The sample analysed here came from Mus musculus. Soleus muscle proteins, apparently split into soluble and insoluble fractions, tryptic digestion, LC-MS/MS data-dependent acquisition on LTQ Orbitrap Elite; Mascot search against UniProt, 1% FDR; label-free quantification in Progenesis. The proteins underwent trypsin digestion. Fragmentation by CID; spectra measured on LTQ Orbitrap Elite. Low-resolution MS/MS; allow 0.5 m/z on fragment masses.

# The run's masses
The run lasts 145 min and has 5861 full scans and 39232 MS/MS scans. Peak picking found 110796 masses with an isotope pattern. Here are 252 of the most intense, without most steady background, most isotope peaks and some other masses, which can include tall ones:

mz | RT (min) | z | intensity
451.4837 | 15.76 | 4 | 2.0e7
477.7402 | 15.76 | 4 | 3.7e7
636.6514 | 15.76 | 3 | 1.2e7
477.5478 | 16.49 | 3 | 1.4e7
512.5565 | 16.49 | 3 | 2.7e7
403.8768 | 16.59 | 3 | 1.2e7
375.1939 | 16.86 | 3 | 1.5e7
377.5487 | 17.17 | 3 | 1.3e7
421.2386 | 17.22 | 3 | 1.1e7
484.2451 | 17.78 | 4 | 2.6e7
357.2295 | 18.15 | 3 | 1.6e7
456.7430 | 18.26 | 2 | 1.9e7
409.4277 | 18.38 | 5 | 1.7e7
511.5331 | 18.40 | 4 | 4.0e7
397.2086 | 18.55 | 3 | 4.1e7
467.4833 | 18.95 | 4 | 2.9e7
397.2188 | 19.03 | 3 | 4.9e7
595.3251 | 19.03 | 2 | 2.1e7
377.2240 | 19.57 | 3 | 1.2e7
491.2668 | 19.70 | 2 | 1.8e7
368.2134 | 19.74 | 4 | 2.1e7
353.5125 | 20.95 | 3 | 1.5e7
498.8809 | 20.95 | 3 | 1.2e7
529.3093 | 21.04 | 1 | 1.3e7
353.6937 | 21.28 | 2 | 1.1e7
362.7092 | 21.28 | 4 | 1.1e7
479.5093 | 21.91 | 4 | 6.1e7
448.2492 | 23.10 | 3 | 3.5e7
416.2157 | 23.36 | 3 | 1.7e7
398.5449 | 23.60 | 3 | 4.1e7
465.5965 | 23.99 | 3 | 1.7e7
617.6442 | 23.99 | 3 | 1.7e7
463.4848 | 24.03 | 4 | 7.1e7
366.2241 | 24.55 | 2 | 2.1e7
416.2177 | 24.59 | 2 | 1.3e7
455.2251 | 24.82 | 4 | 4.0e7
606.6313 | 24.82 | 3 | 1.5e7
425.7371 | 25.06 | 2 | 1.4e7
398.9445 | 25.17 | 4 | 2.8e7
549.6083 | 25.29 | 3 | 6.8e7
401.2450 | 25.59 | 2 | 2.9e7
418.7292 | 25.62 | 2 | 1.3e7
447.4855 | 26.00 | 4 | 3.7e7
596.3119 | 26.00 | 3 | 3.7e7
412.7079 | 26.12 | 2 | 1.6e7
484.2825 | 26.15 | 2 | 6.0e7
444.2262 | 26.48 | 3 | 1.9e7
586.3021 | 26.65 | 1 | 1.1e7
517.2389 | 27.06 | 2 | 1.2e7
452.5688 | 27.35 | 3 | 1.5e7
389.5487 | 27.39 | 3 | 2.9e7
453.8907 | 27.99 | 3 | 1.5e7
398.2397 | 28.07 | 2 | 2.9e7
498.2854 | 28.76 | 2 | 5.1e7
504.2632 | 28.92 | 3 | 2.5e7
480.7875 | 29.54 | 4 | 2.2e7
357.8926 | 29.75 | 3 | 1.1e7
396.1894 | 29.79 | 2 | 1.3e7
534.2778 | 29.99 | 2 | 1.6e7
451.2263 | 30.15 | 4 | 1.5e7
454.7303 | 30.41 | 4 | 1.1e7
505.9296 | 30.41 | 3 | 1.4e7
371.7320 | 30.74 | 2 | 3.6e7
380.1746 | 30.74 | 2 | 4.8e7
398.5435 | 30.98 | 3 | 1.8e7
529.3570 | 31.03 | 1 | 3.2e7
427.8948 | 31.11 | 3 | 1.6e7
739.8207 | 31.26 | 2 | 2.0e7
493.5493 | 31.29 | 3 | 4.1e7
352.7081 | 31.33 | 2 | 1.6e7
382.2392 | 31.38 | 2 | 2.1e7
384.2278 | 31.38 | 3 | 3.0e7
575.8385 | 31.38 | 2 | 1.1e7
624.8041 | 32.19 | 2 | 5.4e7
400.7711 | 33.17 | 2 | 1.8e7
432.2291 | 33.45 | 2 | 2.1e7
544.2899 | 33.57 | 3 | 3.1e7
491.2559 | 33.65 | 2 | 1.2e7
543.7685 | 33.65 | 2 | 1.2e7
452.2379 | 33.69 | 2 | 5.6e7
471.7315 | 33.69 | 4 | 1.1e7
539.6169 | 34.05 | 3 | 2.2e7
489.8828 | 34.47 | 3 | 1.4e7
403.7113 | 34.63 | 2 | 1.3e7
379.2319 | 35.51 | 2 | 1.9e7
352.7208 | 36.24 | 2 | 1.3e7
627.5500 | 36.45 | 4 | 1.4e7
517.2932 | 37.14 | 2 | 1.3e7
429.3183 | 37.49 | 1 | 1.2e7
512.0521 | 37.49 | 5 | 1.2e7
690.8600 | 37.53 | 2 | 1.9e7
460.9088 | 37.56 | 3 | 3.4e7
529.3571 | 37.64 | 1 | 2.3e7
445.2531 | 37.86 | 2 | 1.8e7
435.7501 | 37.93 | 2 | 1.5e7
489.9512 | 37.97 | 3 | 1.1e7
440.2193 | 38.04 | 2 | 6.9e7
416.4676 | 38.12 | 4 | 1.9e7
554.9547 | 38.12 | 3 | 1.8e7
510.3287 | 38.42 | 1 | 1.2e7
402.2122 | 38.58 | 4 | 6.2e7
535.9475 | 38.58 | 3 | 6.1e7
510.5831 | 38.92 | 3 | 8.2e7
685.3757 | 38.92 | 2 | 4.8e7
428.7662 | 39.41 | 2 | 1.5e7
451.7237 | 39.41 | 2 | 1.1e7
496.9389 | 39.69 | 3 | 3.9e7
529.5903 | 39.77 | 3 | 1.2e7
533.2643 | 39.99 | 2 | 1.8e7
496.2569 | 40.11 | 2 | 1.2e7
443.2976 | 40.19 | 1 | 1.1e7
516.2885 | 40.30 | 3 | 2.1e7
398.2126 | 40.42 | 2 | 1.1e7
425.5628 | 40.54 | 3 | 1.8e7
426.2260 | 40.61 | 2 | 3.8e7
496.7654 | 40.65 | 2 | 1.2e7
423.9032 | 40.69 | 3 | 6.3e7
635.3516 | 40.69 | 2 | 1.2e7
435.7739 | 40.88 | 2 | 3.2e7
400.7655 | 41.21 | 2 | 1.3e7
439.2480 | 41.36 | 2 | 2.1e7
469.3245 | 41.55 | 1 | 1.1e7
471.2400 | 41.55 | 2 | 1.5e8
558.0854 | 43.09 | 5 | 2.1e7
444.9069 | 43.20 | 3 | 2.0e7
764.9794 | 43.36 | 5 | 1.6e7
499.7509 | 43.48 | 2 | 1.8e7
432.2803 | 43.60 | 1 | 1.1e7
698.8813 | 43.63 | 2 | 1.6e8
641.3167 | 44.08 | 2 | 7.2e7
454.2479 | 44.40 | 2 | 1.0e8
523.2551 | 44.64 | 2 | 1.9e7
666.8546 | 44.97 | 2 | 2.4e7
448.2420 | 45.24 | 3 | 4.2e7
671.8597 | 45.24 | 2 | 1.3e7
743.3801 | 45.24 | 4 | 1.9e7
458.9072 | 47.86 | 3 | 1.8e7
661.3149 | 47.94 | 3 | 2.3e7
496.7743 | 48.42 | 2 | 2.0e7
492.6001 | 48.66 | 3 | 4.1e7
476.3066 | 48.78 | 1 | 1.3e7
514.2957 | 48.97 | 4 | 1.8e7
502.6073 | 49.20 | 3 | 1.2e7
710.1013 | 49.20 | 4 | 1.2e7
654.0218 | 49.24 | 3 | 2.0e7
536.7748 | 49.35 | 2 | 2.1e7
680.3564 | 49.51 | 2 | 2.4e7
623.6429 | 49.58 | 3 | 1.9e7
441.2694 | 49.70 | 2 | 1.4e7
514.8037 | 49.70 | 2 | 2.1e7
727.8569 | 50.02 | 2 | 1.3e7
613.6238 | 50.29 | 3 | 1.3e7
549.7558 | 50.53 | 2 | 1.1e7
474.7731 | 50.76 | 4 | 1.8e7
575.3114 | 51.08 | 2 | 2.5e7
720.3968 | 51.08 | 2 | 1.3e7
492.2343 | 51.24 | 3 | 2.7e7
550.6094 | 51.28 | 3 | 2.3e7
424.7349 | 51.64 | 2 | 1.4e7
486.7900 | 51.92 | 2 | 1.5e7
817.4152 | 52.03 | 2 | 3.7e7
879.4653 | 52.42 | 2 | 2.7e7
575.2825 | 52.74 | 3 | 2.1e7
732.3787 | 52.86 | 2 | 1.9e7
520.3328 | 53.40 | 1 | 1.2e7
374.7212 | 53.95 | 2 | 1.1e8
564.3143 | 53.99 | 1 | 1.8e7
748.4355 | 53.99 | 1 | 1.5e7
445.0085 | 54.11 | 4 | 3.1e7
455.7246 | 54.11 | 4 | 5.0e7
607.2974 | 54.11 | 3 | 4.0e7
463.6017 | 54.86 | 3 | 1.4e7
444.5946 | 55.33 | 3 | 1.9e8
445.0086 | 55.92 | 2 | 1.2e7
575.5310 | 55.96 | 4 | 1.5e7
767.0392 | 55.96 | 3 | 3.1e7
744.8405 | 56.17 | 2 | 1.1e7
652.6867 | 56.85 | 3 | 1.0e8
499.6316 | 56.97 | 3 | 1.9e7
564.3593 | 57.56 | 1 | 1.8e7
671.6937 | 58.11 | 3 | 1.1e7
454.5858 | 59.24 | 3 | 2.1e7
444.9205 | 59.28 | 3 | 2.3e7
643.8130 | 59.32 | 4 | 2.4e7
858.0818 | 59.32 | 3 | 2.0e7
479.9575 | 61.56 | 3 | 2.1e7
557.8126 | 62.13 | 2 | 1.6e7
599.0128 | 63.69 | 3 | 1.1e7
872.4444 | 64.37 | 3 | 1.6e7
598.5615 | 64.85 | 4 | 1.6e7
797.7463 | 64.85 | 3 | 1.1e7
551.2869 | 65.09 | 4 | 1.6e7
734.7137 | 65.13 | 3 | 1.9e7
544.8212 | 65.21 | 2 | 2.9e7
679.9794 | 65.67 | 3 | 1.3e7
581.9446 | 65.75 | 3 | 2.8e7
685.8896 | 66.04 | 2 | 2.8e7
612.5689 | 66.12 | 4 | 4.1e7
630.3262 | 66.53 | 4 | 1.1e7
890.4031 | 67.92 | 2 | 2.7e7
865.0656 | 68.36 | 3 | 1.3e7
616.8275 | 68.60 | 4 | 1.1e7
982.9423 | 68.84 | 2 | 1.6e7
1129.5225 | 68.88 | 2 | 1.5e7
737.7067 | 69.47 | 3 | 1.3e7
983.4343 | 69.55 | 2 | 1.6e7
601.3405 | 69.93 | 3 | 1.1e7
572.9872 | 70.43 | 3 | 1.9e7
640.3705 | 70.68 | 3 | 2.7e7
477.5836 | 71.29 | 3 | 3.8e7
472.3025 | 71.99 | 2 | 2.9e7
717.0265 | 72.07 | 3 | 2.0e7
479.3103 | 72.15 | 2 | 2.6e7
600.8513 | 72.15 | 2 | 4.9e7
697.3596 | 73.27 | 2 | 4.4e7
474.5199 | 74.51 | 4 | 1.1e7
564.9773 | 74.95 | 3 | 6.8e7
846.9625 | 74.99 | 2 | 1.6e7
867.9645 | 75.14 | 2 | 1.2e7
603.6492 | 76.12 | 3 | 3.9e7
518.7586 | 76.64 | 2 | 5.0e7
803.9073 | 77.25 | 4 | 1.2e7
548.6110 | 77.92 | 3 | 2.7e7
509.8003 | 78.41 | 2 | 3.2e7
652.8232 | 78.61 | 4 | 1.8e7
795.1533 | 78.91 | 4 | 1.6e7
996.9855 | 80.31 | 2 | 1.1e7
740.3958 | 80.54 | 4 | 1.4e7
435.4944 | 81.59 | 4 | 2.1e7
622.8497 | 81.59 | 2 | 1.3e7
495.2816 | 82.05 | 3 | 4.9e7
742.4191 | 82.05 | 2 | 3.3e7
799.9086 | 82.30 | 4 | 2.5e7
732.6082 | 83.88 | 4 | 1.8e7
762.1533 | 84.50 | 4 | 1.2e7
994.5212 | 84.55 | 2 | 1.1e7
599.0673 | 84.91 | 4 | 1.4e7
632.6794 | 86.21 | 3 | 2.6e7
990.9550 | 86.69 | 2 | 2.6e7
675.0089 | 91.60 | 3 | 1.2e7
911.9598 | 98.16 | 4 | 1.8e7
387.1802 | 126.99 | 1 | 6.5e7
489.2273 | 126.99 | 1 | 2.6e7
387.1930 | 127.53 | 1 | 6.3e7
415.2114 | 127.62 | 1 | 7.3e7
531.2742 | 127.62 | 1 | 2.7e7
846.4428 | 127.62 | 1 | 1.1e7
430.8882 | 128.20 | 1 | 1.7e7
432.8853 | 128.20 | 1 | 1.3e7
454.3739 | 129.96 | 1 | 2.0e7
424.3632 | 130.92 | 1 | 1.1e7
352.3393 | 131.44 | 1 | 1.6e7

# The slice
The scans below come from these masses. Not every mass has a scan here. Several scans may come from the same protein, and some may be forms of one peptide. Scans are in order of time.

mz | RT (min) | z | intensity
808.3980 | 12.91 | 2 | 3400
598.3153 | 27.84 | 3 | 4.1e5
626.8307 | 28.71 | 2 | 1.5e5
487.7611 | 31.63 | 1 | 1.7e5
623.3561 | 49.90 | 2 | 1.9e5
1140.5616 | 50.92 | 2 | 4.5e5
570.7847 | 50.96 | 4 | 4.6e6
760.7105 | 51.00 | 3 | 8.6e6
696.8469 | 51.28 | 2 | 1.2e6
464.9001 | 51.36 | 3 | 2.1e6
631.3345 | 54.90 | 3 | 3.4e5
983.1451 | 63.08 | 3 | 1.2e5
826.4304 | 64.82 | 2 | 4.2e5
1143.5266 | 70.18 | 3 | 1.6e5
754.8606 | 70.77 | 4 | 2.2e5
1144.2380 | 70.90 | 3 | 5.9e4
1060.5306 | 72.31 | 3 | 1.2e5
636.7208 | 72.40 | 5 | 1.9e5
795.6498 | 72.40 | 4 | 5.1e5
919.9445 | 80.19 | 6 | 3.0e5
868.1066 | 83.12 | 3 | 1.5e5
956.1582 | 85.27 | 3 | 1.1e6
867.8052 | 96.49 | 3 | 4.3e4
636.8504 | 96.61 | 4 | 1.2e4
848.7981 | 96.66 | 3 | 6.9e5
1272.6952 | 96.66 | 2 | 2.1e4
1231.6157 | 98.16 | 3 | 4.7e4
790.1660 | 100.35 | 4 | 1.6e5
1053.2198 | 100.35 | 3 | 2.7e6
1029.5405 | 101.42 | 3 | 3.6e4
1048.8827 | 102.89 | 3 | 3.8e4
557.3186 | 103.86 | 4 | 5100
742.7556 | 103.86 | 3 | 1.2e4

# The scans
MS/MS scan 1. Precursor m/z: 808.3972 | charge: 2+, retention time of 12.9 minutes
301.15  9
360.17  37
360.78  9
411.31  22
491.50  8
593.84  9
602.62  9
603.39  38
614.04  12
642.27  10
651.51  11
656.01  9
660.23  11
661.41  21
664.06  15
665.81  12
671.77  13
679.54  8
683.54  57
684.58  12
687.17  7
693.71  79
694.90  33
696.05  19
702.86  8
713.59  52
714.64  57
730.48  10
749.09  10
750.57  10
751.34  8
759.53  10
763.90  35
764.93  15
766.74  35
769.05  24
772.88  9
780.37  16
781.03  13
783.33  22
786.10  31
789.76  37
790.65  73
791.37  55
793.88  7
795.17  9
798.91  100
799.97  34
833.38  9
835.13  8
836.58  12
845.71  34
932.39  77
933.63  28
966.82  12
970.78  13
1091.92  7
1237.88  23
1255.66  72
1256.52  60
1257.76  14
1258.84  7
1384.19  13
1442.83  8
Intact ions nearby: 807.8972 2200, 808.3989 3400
First choice: HSADLHRDHADKGR with an M+1 precursor
Confidence: very strong, 99%
Protein: Oxidoreductase NAD-binding domain-containing protein 1 (Oxnad1, Q8VE38)
Fragment annotation:
| m/z | ion |
|---|---|
| 360.17 | y3+ |
| 411.31 | b4+ |
| 661.41 | b6+ |
| 683.54 | y6+ |
| 684.58 | y6+ M+1 |
| 687.17 | y12-H2O++ |
| 780.37 | y7-H2O+ |
| 798.91 | parent-H2O++ |
| 932.39 | b8+ |
| 1091.92 | y9+ |
| 1255.66 | b11+ |
| 1256.52 | b11+ M+1 |

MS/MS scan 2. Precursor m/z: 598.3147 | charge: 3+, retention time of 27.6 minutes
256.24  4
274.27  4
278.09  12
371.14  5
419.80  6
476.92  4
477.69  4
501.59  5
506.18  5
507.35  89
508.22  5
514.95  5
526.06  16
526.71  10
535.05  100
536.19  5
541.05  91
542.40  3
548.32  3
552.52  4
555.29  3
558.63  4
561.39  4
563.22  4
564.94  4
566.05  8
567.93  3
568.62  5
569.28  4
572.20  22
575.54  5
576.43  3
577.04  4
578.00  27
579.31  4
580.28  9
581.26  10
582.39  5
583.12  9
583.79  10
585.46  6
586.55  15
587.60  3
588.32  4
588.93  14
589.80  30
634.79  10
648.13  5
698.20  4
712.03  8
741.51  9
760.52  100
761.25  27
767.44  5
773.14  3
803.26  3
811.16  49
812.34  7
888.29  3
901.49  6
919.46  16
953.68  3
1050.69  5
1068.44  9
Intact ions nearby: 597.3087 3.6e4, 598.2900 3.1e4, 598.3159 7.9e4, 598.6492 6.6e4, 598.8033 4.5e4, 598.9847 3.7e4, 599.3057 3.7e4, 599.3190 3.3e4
First choice: TATPQQAQEVHEK[Carbamidomethyl]LR
Confidence: very weak, 35%
Competing matches: TATPQQAQEVH[Carbamidomethyl]EKLR (very weak, 20%); TATPQQAQEVHE[Carbamidomethyl]KLR (very weak, 10%)
The doubt is over which residue is modified.
Protein: Triosephosphate isomerase (Tpi1, P17751), if the peptide is right
Fragment annotation for the leading candidate:
| m/z | ion |
|---|---|
| 274.27 | b3+ |
| 371.14 | b4+ |
| 507.35 | y12+++ |
| 541.05 | y13+++ |
| 548.32 | y8++ |
| 583.79 | y9++ |
| 698.20 | b7+ |
| 712.03 | y11++ |
| 760.52 | y12++ |
| 811.16 | y13++ |

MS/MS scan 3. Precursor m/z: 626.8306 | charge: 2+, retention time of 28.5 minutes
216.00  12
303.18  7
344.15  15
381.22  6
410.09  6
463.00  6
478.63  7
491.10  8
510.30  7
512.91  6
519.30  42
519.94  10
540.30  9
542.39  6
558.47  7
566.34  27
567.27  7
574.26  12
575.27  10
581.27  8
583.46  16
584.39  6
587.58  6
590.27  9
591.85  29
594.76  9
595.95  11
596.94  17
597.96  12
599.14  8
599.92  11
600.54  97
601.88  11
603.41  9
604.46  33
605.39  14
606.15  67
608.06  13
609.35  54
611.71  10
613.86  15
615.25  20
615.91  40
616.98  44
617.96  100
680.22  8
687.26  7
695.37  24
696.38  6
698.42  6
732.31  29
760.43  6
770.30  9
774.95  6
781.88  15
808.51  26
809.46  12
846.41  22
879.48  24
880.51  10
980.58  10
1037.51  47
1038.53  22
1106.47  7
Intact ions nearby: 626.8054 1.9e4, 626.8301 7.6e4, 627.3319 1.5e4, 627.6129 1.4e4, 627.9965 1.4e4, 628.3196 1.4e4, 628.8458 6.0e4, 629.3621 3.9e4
First choice: SQGTALEK[Carbamidomethyl]YAK
Confidence: moderate, 75%
Protein: Malate dehydrogenase, cytoplasmic (Mdh1, P14152), if the peptide is right
Fragment annotation:
| m/z | ion |
|---|---|
| 216.00 | b2+ |
| 381.22 | y3+ |
| 510.30 | y9-H2O++ |
| 519.30 | y9++ |
| 540.30 | b6-H2O+ |
| 558.47 | b6+ |
| 566.34 | y4+ |
| 567.27 | y4+ M+1 |
| 583.46 | y10++ |
| 617.96 | parent-H2O++ |
| 687.26 | b7+ |
| 695.37 | y5+ |
| 696.38 | y5+ M+1 |
| 808.51 | y6+ |
| 809.46 | y6+ M+1 |
| 879.48 | y7+ |
| 880.51 | y7+ M+1 |
| 980.58 | y8+ |
| 1037.51 | y9+ |
| 1038.53 | y9+ M+1 |
| 1106.47 | b10+ |

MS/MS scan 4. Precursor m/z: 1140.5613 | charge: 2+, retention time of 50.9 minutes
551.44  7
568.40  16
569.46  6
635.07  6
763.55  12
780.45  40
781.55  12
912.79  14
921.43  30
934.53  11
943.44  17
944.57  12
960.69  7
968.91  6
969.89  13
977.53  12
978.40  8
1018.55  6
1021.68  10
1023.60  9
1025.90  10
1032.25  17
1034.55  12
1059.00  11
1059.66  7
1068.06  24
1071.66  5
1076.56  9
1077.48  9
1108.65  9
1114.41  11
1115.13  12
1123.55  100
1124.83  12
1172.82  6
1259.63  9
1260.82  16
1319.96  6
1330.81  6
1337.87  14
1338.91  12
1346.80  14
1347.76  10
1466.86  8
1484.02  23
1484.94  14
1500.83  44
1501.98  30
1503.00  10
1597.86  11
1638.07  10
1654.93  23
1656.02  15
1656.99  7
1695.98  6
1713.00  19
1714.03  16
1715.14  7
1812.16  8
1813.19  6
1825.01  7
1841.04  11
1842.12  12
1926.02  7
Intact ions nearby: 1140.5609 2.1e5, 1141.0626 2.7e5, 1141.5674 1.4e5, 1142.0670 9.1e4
First choice: NVIIWGNHSSTQYPDVNHAK
Confidence: very strong, 99%
Protein: Malate dehydrogenase, cytoplasmic (Mdh1, P14152)
Fragment annotation:
| m/z | ion |
|---|---|
| 551.44 | y5-NH3+ |
| 568.40 | y5+ |
| 569.46 | y5+ M+1 |
| 763.55 | y7-NH3+ |
| 780.45 | y7+ |
| 781.55 | y7+ M+1 |
| 934.53 | b8+ |
| 943.44 | y8+ |
| 944.57 | y8+ M+1 |
| 977.53 | y17++ |
| 1021.68 | b9+ |
| 1032.25 | b18++ |
| 1071.66 | y9+ |
| 1108.65 | b10+ |
| 1172.82 | y10+ |
| 1259.63 | y11+ |
| 1319.96 | b12-H2O+ |
| 1337.87 | b12+ |
| 1338.91 | b12+ M+1 |
| 1346.80 | y12+ |
| 1347.76 | y12+ M+1 |
| 1466.86 | y13-NH3+ |
| 1484.02 | y13+ |
| 1484.94 | y13+ M+1 |
| 1500.83 | b13+ |
| 1501.98 | b13+ M+1 |
| 1597.86 | y14+ or b14+ |
| 1654.93 | y15+ |
| 1656.02 | y15+ M+1 |
| 1695.98 | b15-NH3+ |
| 1713.00 | b15+ |
| 1714.03 | b15+ M+1 |
| 1812.16 | b16+ |
| 1813.19 | b16+ M+1 |
| 1841.04 | y16+ |
| 1842.12 | y16+ M+1 |
| 1926.02 | b17+ |

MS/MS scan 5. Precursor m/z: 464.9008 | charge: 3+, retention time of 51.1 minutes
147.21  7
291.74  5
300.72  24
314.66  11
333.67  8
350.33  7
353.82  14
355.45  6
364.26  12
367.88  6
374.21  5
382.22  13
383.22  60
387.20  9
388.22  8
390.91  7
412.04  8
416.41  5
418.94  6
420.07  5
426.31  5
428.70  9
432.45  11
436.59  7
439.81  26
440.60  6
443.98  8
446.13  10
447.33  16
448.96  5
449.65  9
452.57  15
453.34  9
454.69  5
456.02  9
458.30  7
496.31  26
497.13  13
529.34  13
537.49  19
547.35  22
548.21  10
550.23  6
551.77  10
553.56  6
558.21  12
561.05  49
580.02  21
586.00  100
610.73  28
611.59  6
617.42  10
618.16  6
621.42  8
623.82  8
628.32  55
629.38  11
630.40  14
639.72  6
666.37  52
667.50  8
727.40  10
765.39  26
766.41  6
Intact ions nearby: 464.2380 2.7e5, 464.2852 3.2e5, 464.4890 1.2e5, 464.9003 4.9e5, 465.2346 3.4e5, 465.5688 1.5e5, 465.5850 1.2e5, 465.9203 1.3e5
First choice: DGDKLVVEC[Carbamidomethyl]VMK
Confidence: very strong, 99%
Protein: Fatty acid-binding protein, adipocyte (Fabp4, P04117)
Fragment annotation:
| m/z | ion |
|---|---|
| 147.21 | y1+ |
| 314.66 | b6++ |
| 333.67 | y5++ |
| 364.26 | b7++ |
| 383.22 | y6++ |
| 428.70 | b8++ |
| 529.34 | b5+ |
| 553.56 | y9++ |
| 558.21 | b10++ |
| 623.82 | b11++ |
| 628.32 | b6+ |
| 629.38 | b6+ M+1 |
| 666.37 | y5+ |
| 667.50 | y5+ M+1 |
| 727.40 | b7+ |
| 765.39 | y6+ |
| 766.41 | y6+ M+1 |

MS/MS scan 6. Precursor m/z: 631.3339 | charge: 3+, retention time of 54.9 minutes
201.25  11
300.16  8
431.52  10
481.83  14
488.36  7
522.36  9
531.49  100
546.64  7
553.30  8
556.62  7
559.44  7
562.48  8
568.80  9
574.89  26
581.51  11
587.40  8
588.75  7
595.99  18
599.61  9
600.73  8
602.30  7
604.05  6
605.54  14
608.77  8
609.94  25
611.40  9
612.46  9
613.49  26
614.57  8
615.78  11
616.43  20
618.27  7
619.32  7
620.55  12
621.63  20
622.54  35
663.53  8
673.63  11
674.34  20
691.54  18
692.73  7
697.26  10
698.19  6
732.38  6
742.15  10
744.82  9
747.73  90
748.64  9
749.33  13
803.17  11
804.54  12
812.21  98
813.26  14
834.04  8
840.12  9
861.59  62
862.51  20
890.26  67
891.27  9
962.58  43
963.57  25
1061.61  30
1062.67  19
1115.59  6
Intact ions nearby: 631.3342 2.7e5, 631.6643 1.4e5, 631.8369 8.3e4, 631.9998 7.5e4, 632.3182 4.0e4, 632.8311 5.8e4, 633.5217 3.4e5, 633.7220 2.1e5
First choice: LGVEFDEITADDRK[Carbamidomethyl]VK
Confidence: very weak, 25%
Protein: Fatty acid-binding protein, adipocyte (Fabp4, P04117), if the peptide is right
Fragment annotation:
| m/z | ion |
|---|---|
| 431.52 | y3+ |
| 574.89 | y14+++ |
| 587.40 | y4+ |
| 595.99 | b11++ |
| 616.43 | y10++ |
| 674.34 | y11++ |
| 747.73 | y12++ |
| 812.21 | y13++ |
| 861.59 | y14++ |
| 890.26 | y15++ |

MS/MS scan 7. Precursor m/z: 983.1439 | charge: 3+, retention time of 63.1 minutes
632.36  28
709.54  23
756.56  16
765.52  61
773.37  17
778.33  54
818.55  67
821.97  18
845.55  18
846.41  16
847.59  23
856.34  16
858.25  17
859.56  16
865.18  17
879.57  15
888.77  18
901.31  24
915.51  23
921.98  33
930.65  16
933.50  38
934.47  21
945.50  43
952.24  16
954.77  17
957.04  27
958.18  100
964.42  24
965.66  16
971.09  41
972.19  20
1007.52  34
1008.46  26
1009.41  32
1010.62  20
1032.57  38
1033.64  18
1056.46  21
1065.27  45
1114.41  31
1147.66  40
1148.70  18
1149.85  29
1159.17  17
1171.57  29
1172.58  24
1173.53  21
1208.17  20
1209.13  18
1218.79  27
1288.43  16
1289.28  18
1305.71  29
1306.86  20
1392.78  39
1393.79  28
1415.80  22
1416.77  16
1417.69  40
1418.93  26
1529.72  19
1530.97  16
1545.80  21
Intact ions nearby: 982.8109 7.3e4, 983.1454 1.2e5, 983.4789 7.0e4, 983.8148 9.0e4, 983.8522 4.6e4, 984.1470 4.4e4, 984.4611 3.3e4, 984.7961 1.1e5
First choice: LAGEC[Carbamidomethyl]GGKN[Deamidated]FHFVHSSADVDSVVSGTLR
Confidence: weak, 50%
Competing matches: LAGEC[Carbamidomethyl]GGKNFHFVHSSADVDSVVSGTLR with an M+1 precursor (very weak, 30%)
The extra dalton could be deamidation or an isotope peak.
Protein: Delta-1-pyrroline-5-carboxylate dehydrogenase, mitochondrial (Aldh4a1, Q8CHT0), if the peptide is right
Fragment annotation for the leading candidate:
| m/z | ion |
|---|---|
| 632.36 | y6+ |
| 765.52 | y15++ |
| 773.37 | b8+ |
| 778.33 | b14++ |
| 818.55 | y8+ |
| 821.97 | b15++ |
| 888.77 | y17++ |
| 901.31 | b17++ |
| 915.51 | y9-H2O+ |
| 921.98 | y26+++ |
| 933.50 | y9+ |
| 934.47 | y9+ M+1 |
| 945.50 | y27+++ |
| 957.04 | y18++ |
| 958.18 | b18++ |
| 1032.57 | y10+ |
| 1033.64 | y10+ M+1 |
| 1065.27 | b20++ |
| 1147.66 | y11+ |
| 1148.70 | y11+ M+1 |
| 1208.17 | b23++ |
| 1218.79 | y12+ |
| 1289.28 | y24++ |
| 1305.71 | y13+ |
| 1306.86 | y13+ M+1 |
| 1392.78 | y14+ |
| 1393.79 | y14+ M+1 |
| 1417.69 | y27++ |
| 1529.72 | y15+ |

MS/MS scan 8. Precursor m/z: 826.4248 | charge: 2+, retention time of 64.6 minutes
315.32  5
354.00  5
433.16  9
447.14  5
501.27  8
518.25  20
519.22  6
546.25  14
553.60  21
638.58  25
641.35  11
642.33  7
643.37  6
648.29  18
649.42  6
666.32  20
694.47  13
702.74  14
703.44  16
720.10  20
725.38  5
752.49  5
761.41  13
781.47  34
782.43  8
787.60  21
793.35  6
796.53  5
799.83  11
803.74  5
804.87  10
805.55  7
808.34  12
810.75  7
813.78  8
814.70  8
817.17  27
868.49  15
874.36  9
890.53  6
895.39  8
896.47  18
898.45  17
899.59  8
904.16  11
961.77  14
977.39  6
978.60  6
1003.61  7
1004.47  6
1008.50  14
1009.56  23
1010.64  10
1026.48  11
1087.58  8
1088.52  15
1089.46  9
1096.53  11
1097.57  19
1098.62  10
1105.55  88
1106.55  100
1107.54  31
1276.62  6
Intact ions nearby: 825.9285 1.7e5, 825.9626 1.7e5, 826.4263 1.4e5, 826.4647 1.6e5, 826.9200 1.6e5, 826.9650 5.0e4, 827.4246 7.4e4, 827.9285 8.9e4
First choice: FVEGLPIN[Deamidated]DFSREK
Confidence: moderate, 65%
Competing matches: FVEGLPINDFSREK with an M+1 precursor (very weak, 25%)
Protein: Malate dehydrogenase, cytoplasmic (Mdh1, P14152)
Fragment annotation for the leading candidate:
| m/z | ion |
|---|---|
| 433.16 | b4+ |
| 501.27 | y4-H2O+ |
| 518.25 | a5+ |
| 546.25 | b5+ |
| 648.29 | y5-H2O+ |
| 666.32 | y5+ |
| 703.44 | y12++ |
| 781.47 | y6+ |
| 782.43 | y6+ M+1 |
| 896.47 | y7+ |
| 1009.56 | y8+ |
| 1010.64 | y8+ M+1 |
| 1088.52 | y9-H2O+ |
| 1089.46 | y9-H2O+ M+1 |
| 1105.55 | a10+ |
| 1106.55 | y9+ |
| 1107.54 | y9+ M+1 |
| 1276.62 | y11+ |

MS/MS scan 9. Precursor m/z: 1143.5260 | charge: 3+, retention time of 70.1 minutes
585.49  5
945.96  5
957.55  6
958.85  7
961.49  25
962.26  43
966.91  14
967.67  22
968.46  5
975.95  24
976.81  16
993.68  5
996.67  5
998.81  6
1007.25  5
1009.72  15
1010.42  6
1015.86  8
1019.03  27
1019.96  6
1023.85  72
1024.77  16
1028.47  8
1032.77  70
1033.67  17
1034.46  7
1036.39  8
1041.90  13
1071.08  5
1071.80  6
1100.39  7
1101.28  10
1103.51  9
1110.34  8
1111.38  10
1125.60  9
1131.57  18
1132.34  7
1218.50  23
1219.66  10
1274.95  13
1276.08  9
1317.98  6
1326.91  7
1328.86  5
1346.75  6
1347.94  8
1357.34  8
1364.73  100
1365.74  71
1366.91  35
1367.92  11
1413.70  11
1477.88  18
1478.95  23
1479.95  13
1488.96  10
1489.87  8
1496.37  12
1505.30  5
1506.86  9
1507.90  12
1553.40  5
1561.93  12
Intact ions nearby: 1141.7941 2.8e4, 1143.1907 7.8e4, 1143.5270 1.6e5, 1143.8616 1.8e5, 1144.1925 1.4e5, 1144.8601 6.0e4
First choice: ESEKENYLSEHC[Carbamidomethyl]PPLHIPGSMSEVQ[Deamidated]ELC[Carbamidomethyl]K
Confidence: weak, 45%
Competing matches: ESEKENYLSEHC[Carbamidomethyl]PPLHIPGSMSEVQELC[Carbamidomethyl]K with an M+1 precursor (very weak, 10%)
Protein: Troponin I, fast skeletal muscle (Tnni2, P13412), if the peptide is right
Fragment annotation for the leading candidate:
| m/z | ion |
|---|---|
| 962.26 | y17++ |
| 966.91 | b16-H2O++ |
| 975.95 | b16++ |
| 1023.85 | b17-H2O++ or b17-NH3++ |
| 1032.77 | b17++ |
| 1041.90 | y18++ or b27+++ |
| 1218.50 | y21++ or b21++ |
| 1274.95 | y22++ |
| 1326.91 | b23++ |
| 1346.75 | b11+ |
| 1413.70 | y24++ |
| 1496.37 | b26-H2O++ |
| 1505.30 | b26++ |
| 1561.93 | b27++ |

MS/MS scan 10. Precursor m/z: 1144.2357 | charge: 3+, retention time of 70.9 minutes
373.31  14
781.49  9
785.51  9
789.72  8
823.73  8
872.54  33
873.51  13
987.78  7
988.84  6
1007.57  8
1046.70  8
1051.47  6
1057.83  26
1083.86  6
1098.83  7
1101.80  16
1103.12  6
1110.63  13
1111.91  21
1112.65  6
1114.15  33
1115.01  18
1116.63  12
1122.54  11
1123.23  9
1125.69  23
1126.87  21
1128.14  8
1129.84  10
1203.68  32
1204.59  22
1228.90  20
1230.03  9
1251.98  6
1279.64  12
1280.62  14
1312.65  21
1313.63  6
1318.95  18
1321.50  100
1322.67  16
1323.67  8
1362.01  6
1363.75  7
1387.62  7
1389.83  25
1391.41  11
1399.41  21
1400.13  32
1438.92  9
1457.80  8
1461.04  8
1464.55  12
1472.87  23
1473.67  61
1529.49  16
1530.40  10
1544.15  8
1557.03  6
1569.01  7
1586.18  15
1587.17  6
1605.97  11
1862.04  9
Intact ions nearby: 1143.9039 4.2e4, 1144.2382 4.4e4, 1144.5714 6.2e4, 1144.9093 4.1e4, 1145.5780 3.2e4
First choice: C[Carbamidomethyl]VLIFGVPSRVPKDEQGSAADSEDSPTIEAVR with an M+1 precursor
Confidence: strong, 85%
Protein: Delta-aminolevulinic acid dehydratase (Alad, P10518)
Fragment annotation:
| m/z | ion |
|---|---|
| 373.31 | b3+ |
| 785.51 | y7+ |
| 789.72 | b7+ |
| 872.54 | y8+ |
| 873.51 | y8+ M+1 |
| 987.78 | y9+ |
| 1057.83 | y30+++ |
| 1098.83 | y10-H2O+ |
| 1101.80 | y21++ or a10+ |
| 1112.65 | b10-NH3+ |
| 1114.15 | b21++ |
| 1116.63 | y10+ |
| 1129.84 | b10+ |
| 1203.68 | y11+ |
| 1204.59 | y11+ M+1 |
| 1228.90 | b11+ |
| 1230.03 | b11+ M+1 |
| 1279.64 | b24++ |
| 1318.95 | y12+ |
| 1321.50 | y25++ |
| 1362.01 | y26-H2O++ |
| 1389.83 | y13+ |
| 1399.41 | y27++ |
| 1461.04 | y14+ |
| 1472.87 | y28++ |
| 1529.49 | y29++ |
| 1569.01 | b14+ |
| 1586.18 | y30++ |
| 1862.04 | y18+ |

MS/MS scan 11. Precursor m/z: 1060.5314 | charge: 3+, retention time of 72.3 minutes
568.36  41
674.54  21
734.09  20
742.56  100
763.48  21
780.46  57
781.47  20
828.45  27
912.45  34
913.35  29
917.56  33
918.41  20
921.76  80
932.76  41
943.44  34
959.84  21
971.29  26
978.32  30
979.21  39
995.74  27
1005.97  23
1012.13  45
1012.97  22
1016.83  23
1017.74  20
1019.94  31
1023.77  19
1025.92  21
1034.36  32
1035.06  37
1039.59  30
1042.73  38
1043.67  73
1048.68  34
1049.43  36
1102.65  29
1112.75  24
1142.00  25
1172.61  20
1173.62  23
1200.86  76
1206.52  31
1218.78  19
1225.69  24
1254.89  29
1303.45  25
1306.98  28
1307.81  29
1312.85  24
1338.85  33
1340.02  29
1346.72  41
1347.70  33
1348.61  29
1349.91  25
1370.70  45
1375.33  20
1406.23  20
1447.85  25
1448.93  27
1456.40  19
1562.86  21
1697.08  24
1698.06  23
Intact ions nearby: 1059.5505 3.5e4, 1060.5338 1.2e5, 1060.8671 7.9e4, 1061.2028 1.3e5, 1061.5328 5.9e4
Compared with scan 4, the neutral mass is about 899.46 Da heavier. Recurring here: scan 4's y5+, y7+, y8+, y10+ and y12+.
First choice: LGVTADDVKNVIIWGN[Deamidated]HSSTQYPDVNHAK
Confidence: strong, 85%
Protein: Malate dehydrogenase, cytoplasmic (Mdh1, P14152)
Fragment annotation:
| m/z | ion |
|---|---|
| 568.36 | y5+ |
| 742.56 | y13++ |
| 780.46 | y7+ |
| 781.47 | y7+ M+1 |
| 828.45 | y15++ |
| 917.56 | b17++ |
| 921.76 | y16++ |
| 943.44 | y8+ |
| 978.32 | y17++ |
| 995.74 | b19-H2O++ |
| 1012.13 | b28+++ |
| 1034.36 | y18++ |
| 1112.75 | b11+ |
| 1172.61 | y10+ |
| 1200.86 | b22++ |
| 1225.69 | b12+ |
| 1254.89 | y22++ |
| 1306.98 | b24++ |
| 1338.85 | b13+ |
| 1340.02 | b13+ M+1 |
| 1346.72 | y12+ |
| 1347.70 | y12+ M+1 |
| 1697.08 | b16+ |
| 1698.06 | b16+ M+1 |

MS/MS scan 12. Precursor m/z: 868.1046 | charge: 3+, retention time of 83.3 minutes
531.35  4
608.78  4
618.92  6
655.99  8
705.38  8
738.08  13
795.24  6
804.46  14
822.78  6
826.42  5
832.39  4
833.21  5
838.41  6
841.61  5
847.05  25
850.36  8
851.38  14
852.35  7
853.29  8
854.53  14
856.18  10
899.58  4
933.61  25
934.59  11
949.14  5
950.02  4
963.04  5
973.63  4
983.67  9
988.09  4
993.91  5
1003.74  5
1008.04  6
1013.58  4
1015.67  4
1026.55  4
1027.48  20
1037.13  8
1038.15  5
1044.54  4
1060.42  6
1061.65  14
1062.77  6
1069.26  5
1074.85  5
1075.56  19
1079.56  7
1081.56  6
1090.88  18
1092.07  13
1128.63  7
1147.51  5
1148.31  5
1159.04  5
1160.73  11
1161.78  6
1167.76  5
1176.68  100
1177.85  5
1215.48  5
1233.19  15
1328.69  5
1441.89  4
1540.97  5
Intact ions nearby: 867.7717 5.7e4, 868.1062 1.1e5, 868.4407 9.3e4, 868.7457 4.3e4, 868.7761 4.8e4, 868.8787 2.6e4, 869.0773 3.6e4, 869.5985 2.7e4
First choice: HLGLESTC[Carbamidomethyl]DDSIIVKEVC[Carbamidomethyl]TVVAR with an M+1 precursor
Confidence: strong, 90%
Protein: Hexokinase-2 (Hk2, O08528)
Fragment annotation:
| m/z | ion |
|---|---|
| 705.38 | y6+ |
| 795.24 | y14++ |
| 804.46 | y7+ |
| 899.58 | b16++ |
| 933.61 | y8+ |
| 934.59 | y8+ M+1 |
| 949.14 | b17++ |
| 1013.58 | b9+ |
| 1026.55 | y18++ |
| 1061.65 | y9+ |
| 1062.77 | y9+ M+1 |
| 1079.56 | b19++ |
| 1090.88 | y19++ |
| 1128.63 | b10+ |
| 1160.73 | y10+ |
| 1161.78 | y10+ M+1 |
| 1215.48 | b11+ |
| 1328.69 | b12+ |
| 1441.89 | b13+ |
| 1540.97 | b14+ |

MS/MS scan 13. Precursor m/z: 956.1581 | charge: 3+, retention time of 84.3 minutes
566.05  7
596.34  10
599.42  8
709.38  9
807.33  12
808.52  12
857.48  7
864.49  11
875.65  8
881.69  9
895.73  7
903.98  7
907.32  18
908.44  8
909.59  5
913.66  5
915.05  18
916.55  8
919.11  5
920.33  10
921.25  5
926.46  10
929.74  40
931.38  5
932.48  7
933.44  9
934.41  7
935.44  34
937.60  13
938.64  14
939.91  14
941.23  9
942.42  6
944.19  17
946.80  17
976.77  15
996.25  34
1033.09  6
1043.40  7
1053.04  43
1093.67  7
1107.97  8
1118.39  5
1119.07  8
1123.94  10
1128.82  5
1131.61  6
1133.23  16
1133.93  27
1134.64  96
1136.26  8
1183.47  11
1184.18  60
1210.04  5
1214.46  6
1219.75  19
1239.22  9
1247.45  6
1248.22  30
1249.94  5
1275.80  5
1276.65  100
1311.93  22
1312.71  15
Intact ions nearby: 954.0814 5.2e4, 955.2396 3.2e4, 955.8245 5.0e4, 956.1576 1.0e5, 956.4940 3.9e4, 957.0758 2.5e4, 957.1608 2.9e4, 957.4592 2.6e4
First choice: GSVAGGAVYLVYDQ[Deamidated]ELLGPSDKSEAALR
Confidence: weak, 40%
Protein: MICOS complex subunit MIC13 (Micos13, Q8R404), if the peptide is right
Fragment annotation:
| m/z | ion |
|---|---|
| 599.42 | b8+ |
| 857.48 | b10-H2O+ |
| 996.25 | y18++ |
| 1053.04 | y19++ |
| 1134.64 | y20++ |
| 1184.18 | y21++ |
| 1219.75 | y22++ |
| 1248.22 | y23++ |
| 1276.65 | y24++ |

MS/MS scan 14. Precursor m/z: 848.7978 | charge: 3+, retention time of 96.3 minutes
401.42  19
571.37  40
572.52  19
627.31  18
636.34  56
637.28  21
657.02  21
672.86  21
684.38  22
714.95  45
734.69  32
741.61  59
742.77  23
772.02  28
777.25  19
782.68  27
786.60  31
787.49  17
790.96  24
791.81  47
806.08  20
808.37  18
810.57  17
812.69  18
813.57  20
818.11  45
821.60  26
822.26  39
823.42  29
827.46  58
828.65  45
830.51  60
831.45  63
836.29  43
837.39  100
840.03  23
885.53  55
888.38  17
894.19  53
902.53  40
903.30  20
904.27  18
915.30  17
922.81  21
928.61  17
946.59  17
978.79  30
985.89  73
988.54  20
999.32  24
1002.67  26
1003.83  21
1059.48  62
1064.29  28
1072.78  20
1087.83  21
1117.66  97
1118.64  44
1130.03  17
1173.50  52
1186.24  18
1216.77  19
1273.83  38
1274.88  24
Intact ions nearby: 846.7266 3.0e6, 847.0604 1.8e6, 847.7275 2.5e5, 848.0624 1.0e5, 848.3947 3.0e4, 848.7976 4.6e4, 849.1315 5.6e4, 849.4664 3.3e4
First choice: TGVKDLTAVSNNAGVDNFGLGLLLR
Confidence: very strong, 99%
Protein: Succinyl-CoA:3-ketoacid coenzyme A transferase 1, mitochondrial (Oxct1, Q9D0K2)
Fragment annotation:
| m/z | ion |
|---|---|
| 401.42 | y3+ |
| 571.37 | y5+ |
| 572.52 | y5+ M+1 |
| 627.31 | b13-H2O++ |
| 636.34 | b13++ |
| 672.86 | y13++ |
| 684.38 | y6+ |
| 741.61 | y7+ |
| 742.77 | y7+ M+1 |
| 772.02 | b16++ |
| 786.60 | b8+ |
| 787.49 | b8+ M+1 |
| 830.51 | y16++ |
| 885.53 | b9+ |
| 888.38 | y8+ |
| 902.53 | b18++ |
| 1002.67 | y9+ |
| 1003.83 | y9+ M+1 |
| 1072.78 | b22++ |
| 1117.66 | y10+ |
| 1118.64 | y10+ M+1 |
| 1216.77 | y11+ |
| 1273.83 | y12+ |
| 1274.88 | y12+ M+1 |

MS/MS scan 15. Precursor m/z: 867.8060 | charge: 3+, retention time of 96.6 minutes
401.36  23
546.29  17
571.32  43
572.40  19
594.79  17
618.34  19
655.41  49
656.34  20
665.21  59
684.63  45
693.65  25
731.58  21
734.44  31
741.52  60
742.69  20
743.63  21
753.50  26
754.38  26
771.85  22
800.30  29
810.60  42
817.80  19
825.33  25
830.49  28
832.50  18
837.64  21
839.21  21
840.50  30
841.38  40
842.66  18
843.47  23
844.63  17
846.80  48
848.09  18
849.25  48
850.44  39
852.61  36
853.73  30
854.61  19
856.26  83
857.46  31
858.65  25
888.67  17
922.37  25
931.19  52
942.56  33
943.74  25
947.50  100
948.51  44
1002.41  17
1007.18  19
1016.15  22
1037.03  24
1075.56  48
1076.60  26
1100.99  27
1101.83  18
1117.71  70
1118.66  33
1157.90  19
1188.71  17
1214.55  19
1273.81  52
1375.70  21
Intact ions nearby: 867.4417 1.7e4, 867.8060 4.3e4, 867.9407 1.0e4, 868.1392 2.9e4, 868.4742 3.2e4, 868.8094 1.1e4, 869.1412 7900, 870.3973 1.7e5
First choice: TGVK[Carbamidomethyl]DLTAVSNNAGVDNFGLGLLLR
Confidence: weak, 40%
Competing matches: [Carbamidomethyl]-TGVKDLTAVSNNAGVDNFGLGLLLR (very weak, 15%); TGVKD[Carbamidomethyl]LTAVSNNAGVDNFGLGLLLR (very weak, 15%)
The doubt is over which residue is modified.
Protein: Succinyl-CoA:3-ketoacid coenzyme A transferase 1, mitochondrial (Oxct1, Q9D0K2), if the peptide is right
Fragment annotation for the leading candidate:
| m/z | ion |
|---|---|
| 401.36 | y3+ |
| 571.32 | y5+ |
| 665.21 | b13++ |
| 684.63 | y6+ |
| 693.65 | b14++ |
| 741.52 | y7+ |
| 742.69 | y7+ M+1 |
| 754.38 | b7-H2O+ |
| 800.30 | b16++ |
| 830.49 | y16++ |
| 843.47 | b8+ |
| 888.67 | y8+ |
| 931.19 | b18++ |
| 942.56 | b9+ |
| 943.74 | b9+ M+1 |
| 1007.18 | b20-H2O++ |
| 1016.15 | b20++ |
| 1100.99 | b22++ |
| 1117.71 | y10+ |
| 1118.66 | y10+ M+1 |
| 1157.90 | b23++ |
| 1273.81 | y12+ |

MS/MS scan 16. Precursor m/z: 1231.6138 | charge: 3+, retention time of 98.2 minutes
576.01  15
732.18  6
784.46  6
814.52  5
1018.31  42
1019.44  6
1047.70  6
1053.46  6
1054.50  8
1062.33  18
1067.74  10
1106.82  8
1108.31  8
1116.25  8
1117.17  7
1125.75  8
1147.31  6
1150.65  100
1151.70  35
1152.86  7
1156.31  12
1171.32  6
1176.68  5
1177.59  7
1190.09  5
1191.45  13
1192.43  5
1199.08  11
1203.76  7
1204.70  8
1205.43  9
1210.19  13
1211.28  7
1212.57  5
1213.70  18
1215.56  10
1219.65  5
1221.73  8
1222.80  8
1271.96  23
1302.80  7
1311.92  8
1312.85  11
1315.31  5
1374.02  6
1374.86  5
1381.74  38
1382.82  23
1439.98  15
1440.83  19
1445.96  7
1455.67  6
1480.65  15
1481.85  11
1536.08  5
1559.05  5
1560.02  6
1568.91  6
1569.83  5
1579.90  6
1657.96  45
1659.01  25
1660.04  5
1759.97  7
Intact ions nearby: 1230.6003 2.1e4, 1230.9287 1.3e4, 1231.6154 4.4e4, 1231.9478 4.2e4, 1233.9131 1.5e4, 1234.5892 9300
First choice: KC[Carbamidomethyl]LGELIC[Carbamidomethyl]TLNAANVPAGTEVVC[Carbamidomethyl]APPTAYIDFAR with an M+1 precursor
Confidence: weak, 50%
Competing matches: KC[Carbamidomethyl]LGELIC[Carbamidomethyl]TLNAAN[Deamidated]VPAGTEVVC[Carbamidomethyl]APPTAYIDFAR (very weak, 20%); KC[Carbamidomethyl]LGELIC[Carbamidomethyl]TLN[Deamidated]AANVPAGTEVVC[Carbamidomethyl]APPTAYIDFAR (very weak, 15%)
Protein: Triosephosphate isomerase (Tpi1, P17751)
Fragment annotation for the leading candidate:
| m/z | ion |
|---|---|
| 576.01 | y10++ |
| 784.46 | y6+ |
| 814.52 | b7+ |
| 1018.31 | y19++ |
| 1053.46 | y9+ |
| 1067.74 | y20++ |
| 1106.82 | b21++ |
| 1147.31 | b22-H2O++ |
| 1150.65 | y10+ |
| 1151.70 | y10+ M+1 |
| 1156.31 | b22++ |
| 1203.76 | y11-H2O+ |
| 1204.70 | y11-NH3+ |
| 1221.73 | y11+ |
| 1271.96 | b24++ |
| 1302.80 | b11+ |
| 1381.74 | y12+ |
| 1382.82 | y12+ M+1 |
| 1439.98 | y27++ |
| 1445.96 | b28-H2O++ |
| 1480.65 | y13+ |
| 1481.85 | y13+ M+1 |
| 1579.90 | y14+ |
| 1657.96 | b15+ |
| 1659.01 | b15+ M+1 |

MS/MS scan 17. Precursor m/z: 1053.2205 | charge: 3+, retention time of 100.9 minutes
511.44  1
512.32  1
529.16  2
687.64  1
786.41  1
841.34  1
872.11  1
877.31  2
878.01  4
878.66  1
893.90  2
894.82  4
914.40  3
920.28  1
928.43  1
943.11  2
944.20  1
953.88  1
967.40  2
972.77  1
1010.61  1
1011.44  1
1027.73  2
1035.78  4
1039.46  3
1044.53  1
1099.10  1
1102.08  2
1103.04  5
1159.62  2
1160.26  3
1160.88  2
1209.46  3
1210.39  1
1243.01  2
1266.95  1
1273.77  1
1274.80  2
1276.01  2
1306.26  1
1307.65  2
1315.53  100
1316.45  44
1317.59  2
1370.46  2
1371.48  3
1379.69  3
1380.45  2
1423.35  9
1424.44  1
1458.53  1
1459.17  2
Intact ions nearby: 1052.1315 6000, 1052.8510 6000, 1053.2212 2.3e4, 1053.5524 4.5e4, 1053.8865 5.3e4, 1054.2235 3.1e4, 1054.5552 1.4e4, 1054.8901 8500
First choice: ELASQPDVDGFLVGGASLKPEFVDIINAKQ
Confidence: strong, 90%
Protein: Triosephosphate isomerase (Tpi1, P17751)
Fragment annotation:
| m/z | ion |
|---|---|
| 877.31 | y25+++ |
| 1102.08 | y21++ |
| 1209.46 | y23++ |
| 1315.53 | y25++ |
| 1371.48 | b13+ |
| 1379.69 | y26++ |

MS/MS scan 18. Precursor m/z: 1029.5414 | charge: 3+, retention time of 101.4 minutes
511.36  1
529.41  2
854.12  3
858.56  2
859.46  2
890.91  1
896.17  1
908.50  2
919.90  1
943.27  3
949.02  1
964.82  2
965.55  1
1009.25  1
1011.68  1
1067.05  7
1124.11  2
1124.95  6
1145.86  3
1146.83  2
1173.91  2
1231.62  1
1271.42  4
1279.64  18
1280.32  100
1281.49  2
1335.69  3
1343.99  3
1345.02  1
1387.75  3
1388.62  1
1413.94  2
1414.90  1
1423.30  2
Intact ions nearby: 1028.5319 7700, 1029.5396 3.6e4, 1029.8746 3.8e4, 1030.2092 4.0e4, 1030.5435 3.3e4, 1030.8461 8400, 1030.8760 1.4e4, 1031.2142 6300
First choice: ELASQPDVDGFLVGGASLK[Carbamidomethyl]PEFVDIINAK
Confidence: very weak, 30%
Competing matches: ELASQPDVDGFLVGGASLKPE[Carbamidomethyl]FVDIINAK (very weak, 5%)
The doubt is over which residue is modified.
Protein: Triosephosphate isomerase (Tpi1, P17751), if the peptide is right
Fragment annotation for the leading candidate:
| m/z | ion |
|---|---|
| 858.56 | y16++ |
| 908.50 | y17++ |
| 1067.05 | y20++ |
| 1145.86 | y10+ |
| 1146.83 | y10+ M+1 |
| 1279.64 | y24++ |
| 1343.99 | y25++ |

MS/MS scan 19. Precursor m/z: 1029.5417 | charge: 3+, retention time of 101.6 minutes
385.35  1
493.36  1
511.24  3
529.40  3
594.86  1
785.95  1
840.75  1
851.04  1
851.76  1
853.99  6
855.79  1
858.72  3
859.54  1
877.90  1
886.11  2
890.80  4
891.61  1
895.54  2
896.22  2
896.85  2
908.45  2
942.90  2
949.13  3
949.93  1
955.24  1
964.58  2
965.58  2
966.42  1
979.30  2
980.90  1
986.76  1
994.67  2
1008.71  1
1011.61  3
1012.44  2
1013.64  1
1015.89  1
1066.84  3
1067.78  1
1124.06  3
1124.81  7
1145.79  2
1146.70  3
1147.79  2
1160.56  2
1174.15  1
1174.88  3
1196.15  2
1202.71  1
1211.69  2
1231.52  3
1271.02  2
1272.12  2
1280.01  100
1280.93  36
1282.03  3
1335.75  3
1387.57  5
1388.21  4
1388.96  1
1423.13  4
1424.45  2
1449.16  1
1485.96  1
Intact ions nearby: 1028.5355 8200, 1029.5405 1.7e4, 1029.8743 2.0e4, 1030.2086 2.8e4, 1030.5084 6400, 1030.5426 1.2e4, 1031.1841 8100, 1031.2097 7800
First choice: ELASQPDVDGFLVGGASLKPEFVD[Carbamidomethyl]IINAK
Confidence: very weak, 10%
Competing matches: ELASQPDVDGFLVGGASLKPE[Carbamidomethyl]FVDIINAK (very weak, 10%); ELASQPDVDGFLVGGASLK[Carbamidomethyl]PEFVDIINAK (very weak, 10%)
The doubt is over which residue is modified.
Protein: Triosephosphate isomerase (Tpi1, P17751), if the peptide is right
Fragment annotation for the leading candidate:
| m/z | ion |
|---|---|
| 511.24 | b5-H2O+ |
| 529.40 | b5+ |
| 858.72 | y16++ |
| 949.13 | y27+++ |
| 964.58 | y18++ |
| 1066.84 | y20++ |
| 1124.06 | y21++ |
| 1231.52 | y23++ |
| 1280.01 | y24++ |
| 1387.57 | y26++ |
| 1423.13 | y27++ |

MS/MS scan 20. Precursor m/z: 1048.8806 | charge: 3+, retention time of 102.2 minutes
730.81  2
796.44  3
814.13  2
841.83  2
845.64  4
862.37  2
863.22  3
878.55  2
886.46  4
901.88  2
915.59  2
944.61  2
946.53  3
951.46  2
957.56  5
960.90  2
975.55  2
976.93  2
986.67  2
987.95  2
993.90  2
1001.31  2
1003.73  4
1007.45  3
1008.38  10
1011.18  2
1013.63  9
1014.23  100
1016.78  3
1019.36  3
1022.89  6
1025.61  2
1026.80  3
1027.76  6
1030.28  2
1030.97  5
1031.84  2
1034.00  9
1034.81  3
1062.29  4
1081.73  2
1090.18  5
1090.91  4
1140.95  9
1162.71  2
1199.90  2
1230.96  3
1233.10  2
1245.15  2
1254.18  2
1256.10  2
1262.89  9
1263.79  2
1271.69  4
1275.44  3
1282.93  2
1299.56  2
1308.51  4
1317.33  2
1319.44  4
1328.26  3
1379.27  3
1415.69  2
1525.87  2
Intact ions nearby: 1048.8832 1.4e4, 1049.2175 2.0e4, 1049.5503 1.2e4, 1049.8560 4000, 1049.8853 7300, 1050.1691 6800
First choice: none found

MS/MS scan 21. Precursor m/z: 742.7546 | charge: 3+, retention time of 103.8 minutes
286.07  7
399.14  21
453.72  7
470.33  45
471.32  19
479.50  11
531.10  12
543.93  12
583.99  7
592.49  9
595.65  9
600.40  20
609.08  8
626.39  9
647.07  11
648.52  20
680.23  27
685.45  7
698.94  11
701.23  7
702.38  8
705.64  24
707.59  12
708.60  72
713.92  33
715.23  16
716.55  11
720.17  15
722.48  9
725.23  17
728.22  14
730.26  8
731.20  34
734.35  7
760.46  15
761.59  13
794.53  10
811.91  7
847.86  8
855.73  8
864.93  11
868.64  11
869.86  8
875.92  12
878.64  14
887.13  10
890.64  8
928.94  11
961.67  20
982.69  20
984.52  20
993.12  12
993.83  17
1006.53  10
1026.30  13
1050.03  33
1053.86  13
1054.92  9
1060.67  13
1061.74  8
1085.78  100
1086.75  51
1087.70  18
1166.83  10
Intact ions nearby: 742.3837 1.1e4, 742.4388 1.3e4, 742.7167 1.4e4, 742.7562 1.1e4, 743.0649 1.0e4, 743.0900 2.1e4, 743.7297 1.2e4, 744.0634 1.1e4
First choice: KLEQDTVFVLANYILFKGK
Confidence: very strong, 99%
Protein: Alpha-1-antitrypsin 1-5 (Serpina1e, Q00898)
Fragment annotation:
| m/z | ion |
|---|---|
| 479.50 | y4+ |
| 531.10 | b9++ |
| 583.99 | y10++ |
| 592.49 | y5+ |
| 680.23 | b12++ |
| 705.64 | y6+ |
| 864.93 | y15++ |
| 868.64 | y7+ |
| 928.94 | y16++ |
| 961.67 | b8+ |
| 982.69 | y8+ |
| 993.12 | y17++ |
| 1050.03 | y18++ |
| 1053.86 | y9+ |
| 1054.92 | y9+ M+1 |
| 1060.67 | b9+ |
| 1061.74 | b9+ M+1 |
| 1166.83 | y10+ |

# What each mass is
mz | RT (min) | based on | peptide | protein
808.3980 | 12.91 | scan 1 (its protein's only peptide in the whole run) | HSADLHRDHADKGR with an M+1 precursor | Oxnad1 (rests on one peptide)
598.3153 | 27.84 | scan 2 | TATPQQAQEVHEK[Carbamidomethyl]LR (only a guess) | Tpi1, if the peptide is right
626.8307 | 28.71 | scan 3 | SQGTALEK[Carbamidomethyl]YAK (uncertain) | Mdh1, if the peptide is right
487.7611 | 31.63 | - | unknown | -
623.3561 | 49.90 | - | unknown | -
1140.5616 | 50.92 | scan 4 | NVIIWGNHSSTQYPDVNHAK | Mdh1
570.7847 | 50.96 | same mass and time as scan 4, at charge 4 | NVIIWGNHSSTQYPDVNHAK | Mdh1
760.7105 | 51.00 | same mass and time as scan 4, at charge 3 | NVIIWGNHSSTQYPDVNHAK | Mdh1
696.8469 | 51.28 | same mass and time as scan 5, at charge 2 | DGDKLVVEC[Carbamidomethyl]VMK | Fabp4
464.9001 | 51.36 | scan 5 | DGDKLVVEC[Carbamidomethyl]VMK | Fabp4
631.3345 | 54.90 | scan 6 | LGVEFDEITADDRK[Carbamidomethyl]VK (only a guess) | Fabp4, if the peptide is right
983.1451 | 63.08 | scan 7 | LAGEC[Carbamidomethyl]GGKN[Deamidated]FHFVHSSADVDSVVSGTLR (uncertain) | Aldh4a1, if the peptide is right
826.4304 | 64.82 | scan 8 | FVEGLPIN[Deamidated]DFSREK (modification uncertain) | Mdh1
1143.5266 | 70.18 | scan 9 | ESEKENYLSEHC[Carbamidomethyl]PPLHIPGSMSEVQ[Deamidated]ELC[Carbamidomethyl]K (only a guess) | Tnni2, if the peptide is right
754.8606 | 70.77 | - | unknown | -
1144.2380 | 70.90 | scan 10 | C[Carbamidomethyl]VLIFGVPSRVPKDEQGSAADSEDSPTIEAVR with an M+1 precursor | Alad
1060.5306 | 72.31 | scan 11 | LGVTADDVKNVIIWGN[Deamidated]HSSTQYPDVNHAK | Mdh1
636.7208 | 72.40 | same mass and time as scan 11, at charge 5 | LGVTADDVKNVIIWGN[Deamidated]HSSTQYPDVNHAK | Mdh1
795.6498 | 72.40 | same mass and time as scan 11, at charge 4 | LGVTADDVKNVIIWGN[Deamidated]HSSTQYPDVNHAK | Mdh1
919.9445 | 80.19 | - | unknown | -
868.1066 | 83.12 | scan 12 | HLGLESTC[Carbamidomethyl]DDSIIVKEVC[Carbamidomethyl]TVVAR with an M+1 precursor | Hk2
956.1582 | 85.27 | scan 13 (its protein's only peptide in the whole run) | GSVAGGAVYLVYDQ[Deamidated]ELLGPSDKSEAALR (only a guess) | Micos13, if the peptide is right (rests on one peptide)
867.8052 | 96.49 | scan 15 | TGVK[Carbamidomethyl]DLTAVSNNAGVDNFGLGLLLR (only a guess) | Oxct1, if the peptide is right
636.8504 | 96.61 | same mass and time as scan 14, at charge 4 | TGVKDLTAVSNNAGVDNFGLGLLLR | Oxct1
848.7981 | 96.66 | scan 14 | TGVKDLTAVSNNAGVDNFGLGLLLR | Oxct1
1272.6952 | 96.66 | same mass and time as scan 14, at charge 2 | TGVKDLTAVSNNAGVDNFGLGLLLR | Oxct1
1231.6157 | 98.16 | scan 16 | KC[Carbamidomethyl]LGELIC[Carbamidomethyl]TLNAANVPAGTEVVC[Carbamidomethyl]APPTAYIDFAR with an M+1 precursor (modification uncertain) | Tpi1
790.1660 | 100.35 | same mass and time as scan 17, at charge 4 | ELASQPDVDGFLVGGASLKPEFVDIINAKQ | Tpi1
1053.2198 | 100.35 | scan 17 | ELASQPDVDGFLVGGASLKPEFVDIINAKQ | Tpi1
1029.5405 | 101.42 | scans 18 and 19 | ELASQPDVDGFLVGGASLK[Carbamidomethyl]PEFVDIINAK (only a guess) | Tpi1, if the peptide is right
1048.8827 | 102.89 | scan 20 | unknown | -
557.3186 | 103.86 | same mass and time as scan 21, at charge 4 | KLEQDTVFVLANYILFKGK | Serpina1e
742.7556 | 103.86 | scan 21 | KLEQDTVFVLANYILFKGK | Serpina1e

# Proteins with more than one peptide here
- Scans 4, 8 and 11: 3 peptides of Malate dehydrogenase, cytoplasmic (Mdh1, P14152). These scans cover residues 171-199 and 299-312 of its 334 residues. Scan 3 may belong here too.
- Scans 16 and 17: 2 peptides of Triosephosphate isomerase (Tpi1, P17751). These scans cover residues 20-53 and 220-249 of its 249 residues. Scans 2, 18 and 19 may belong here too.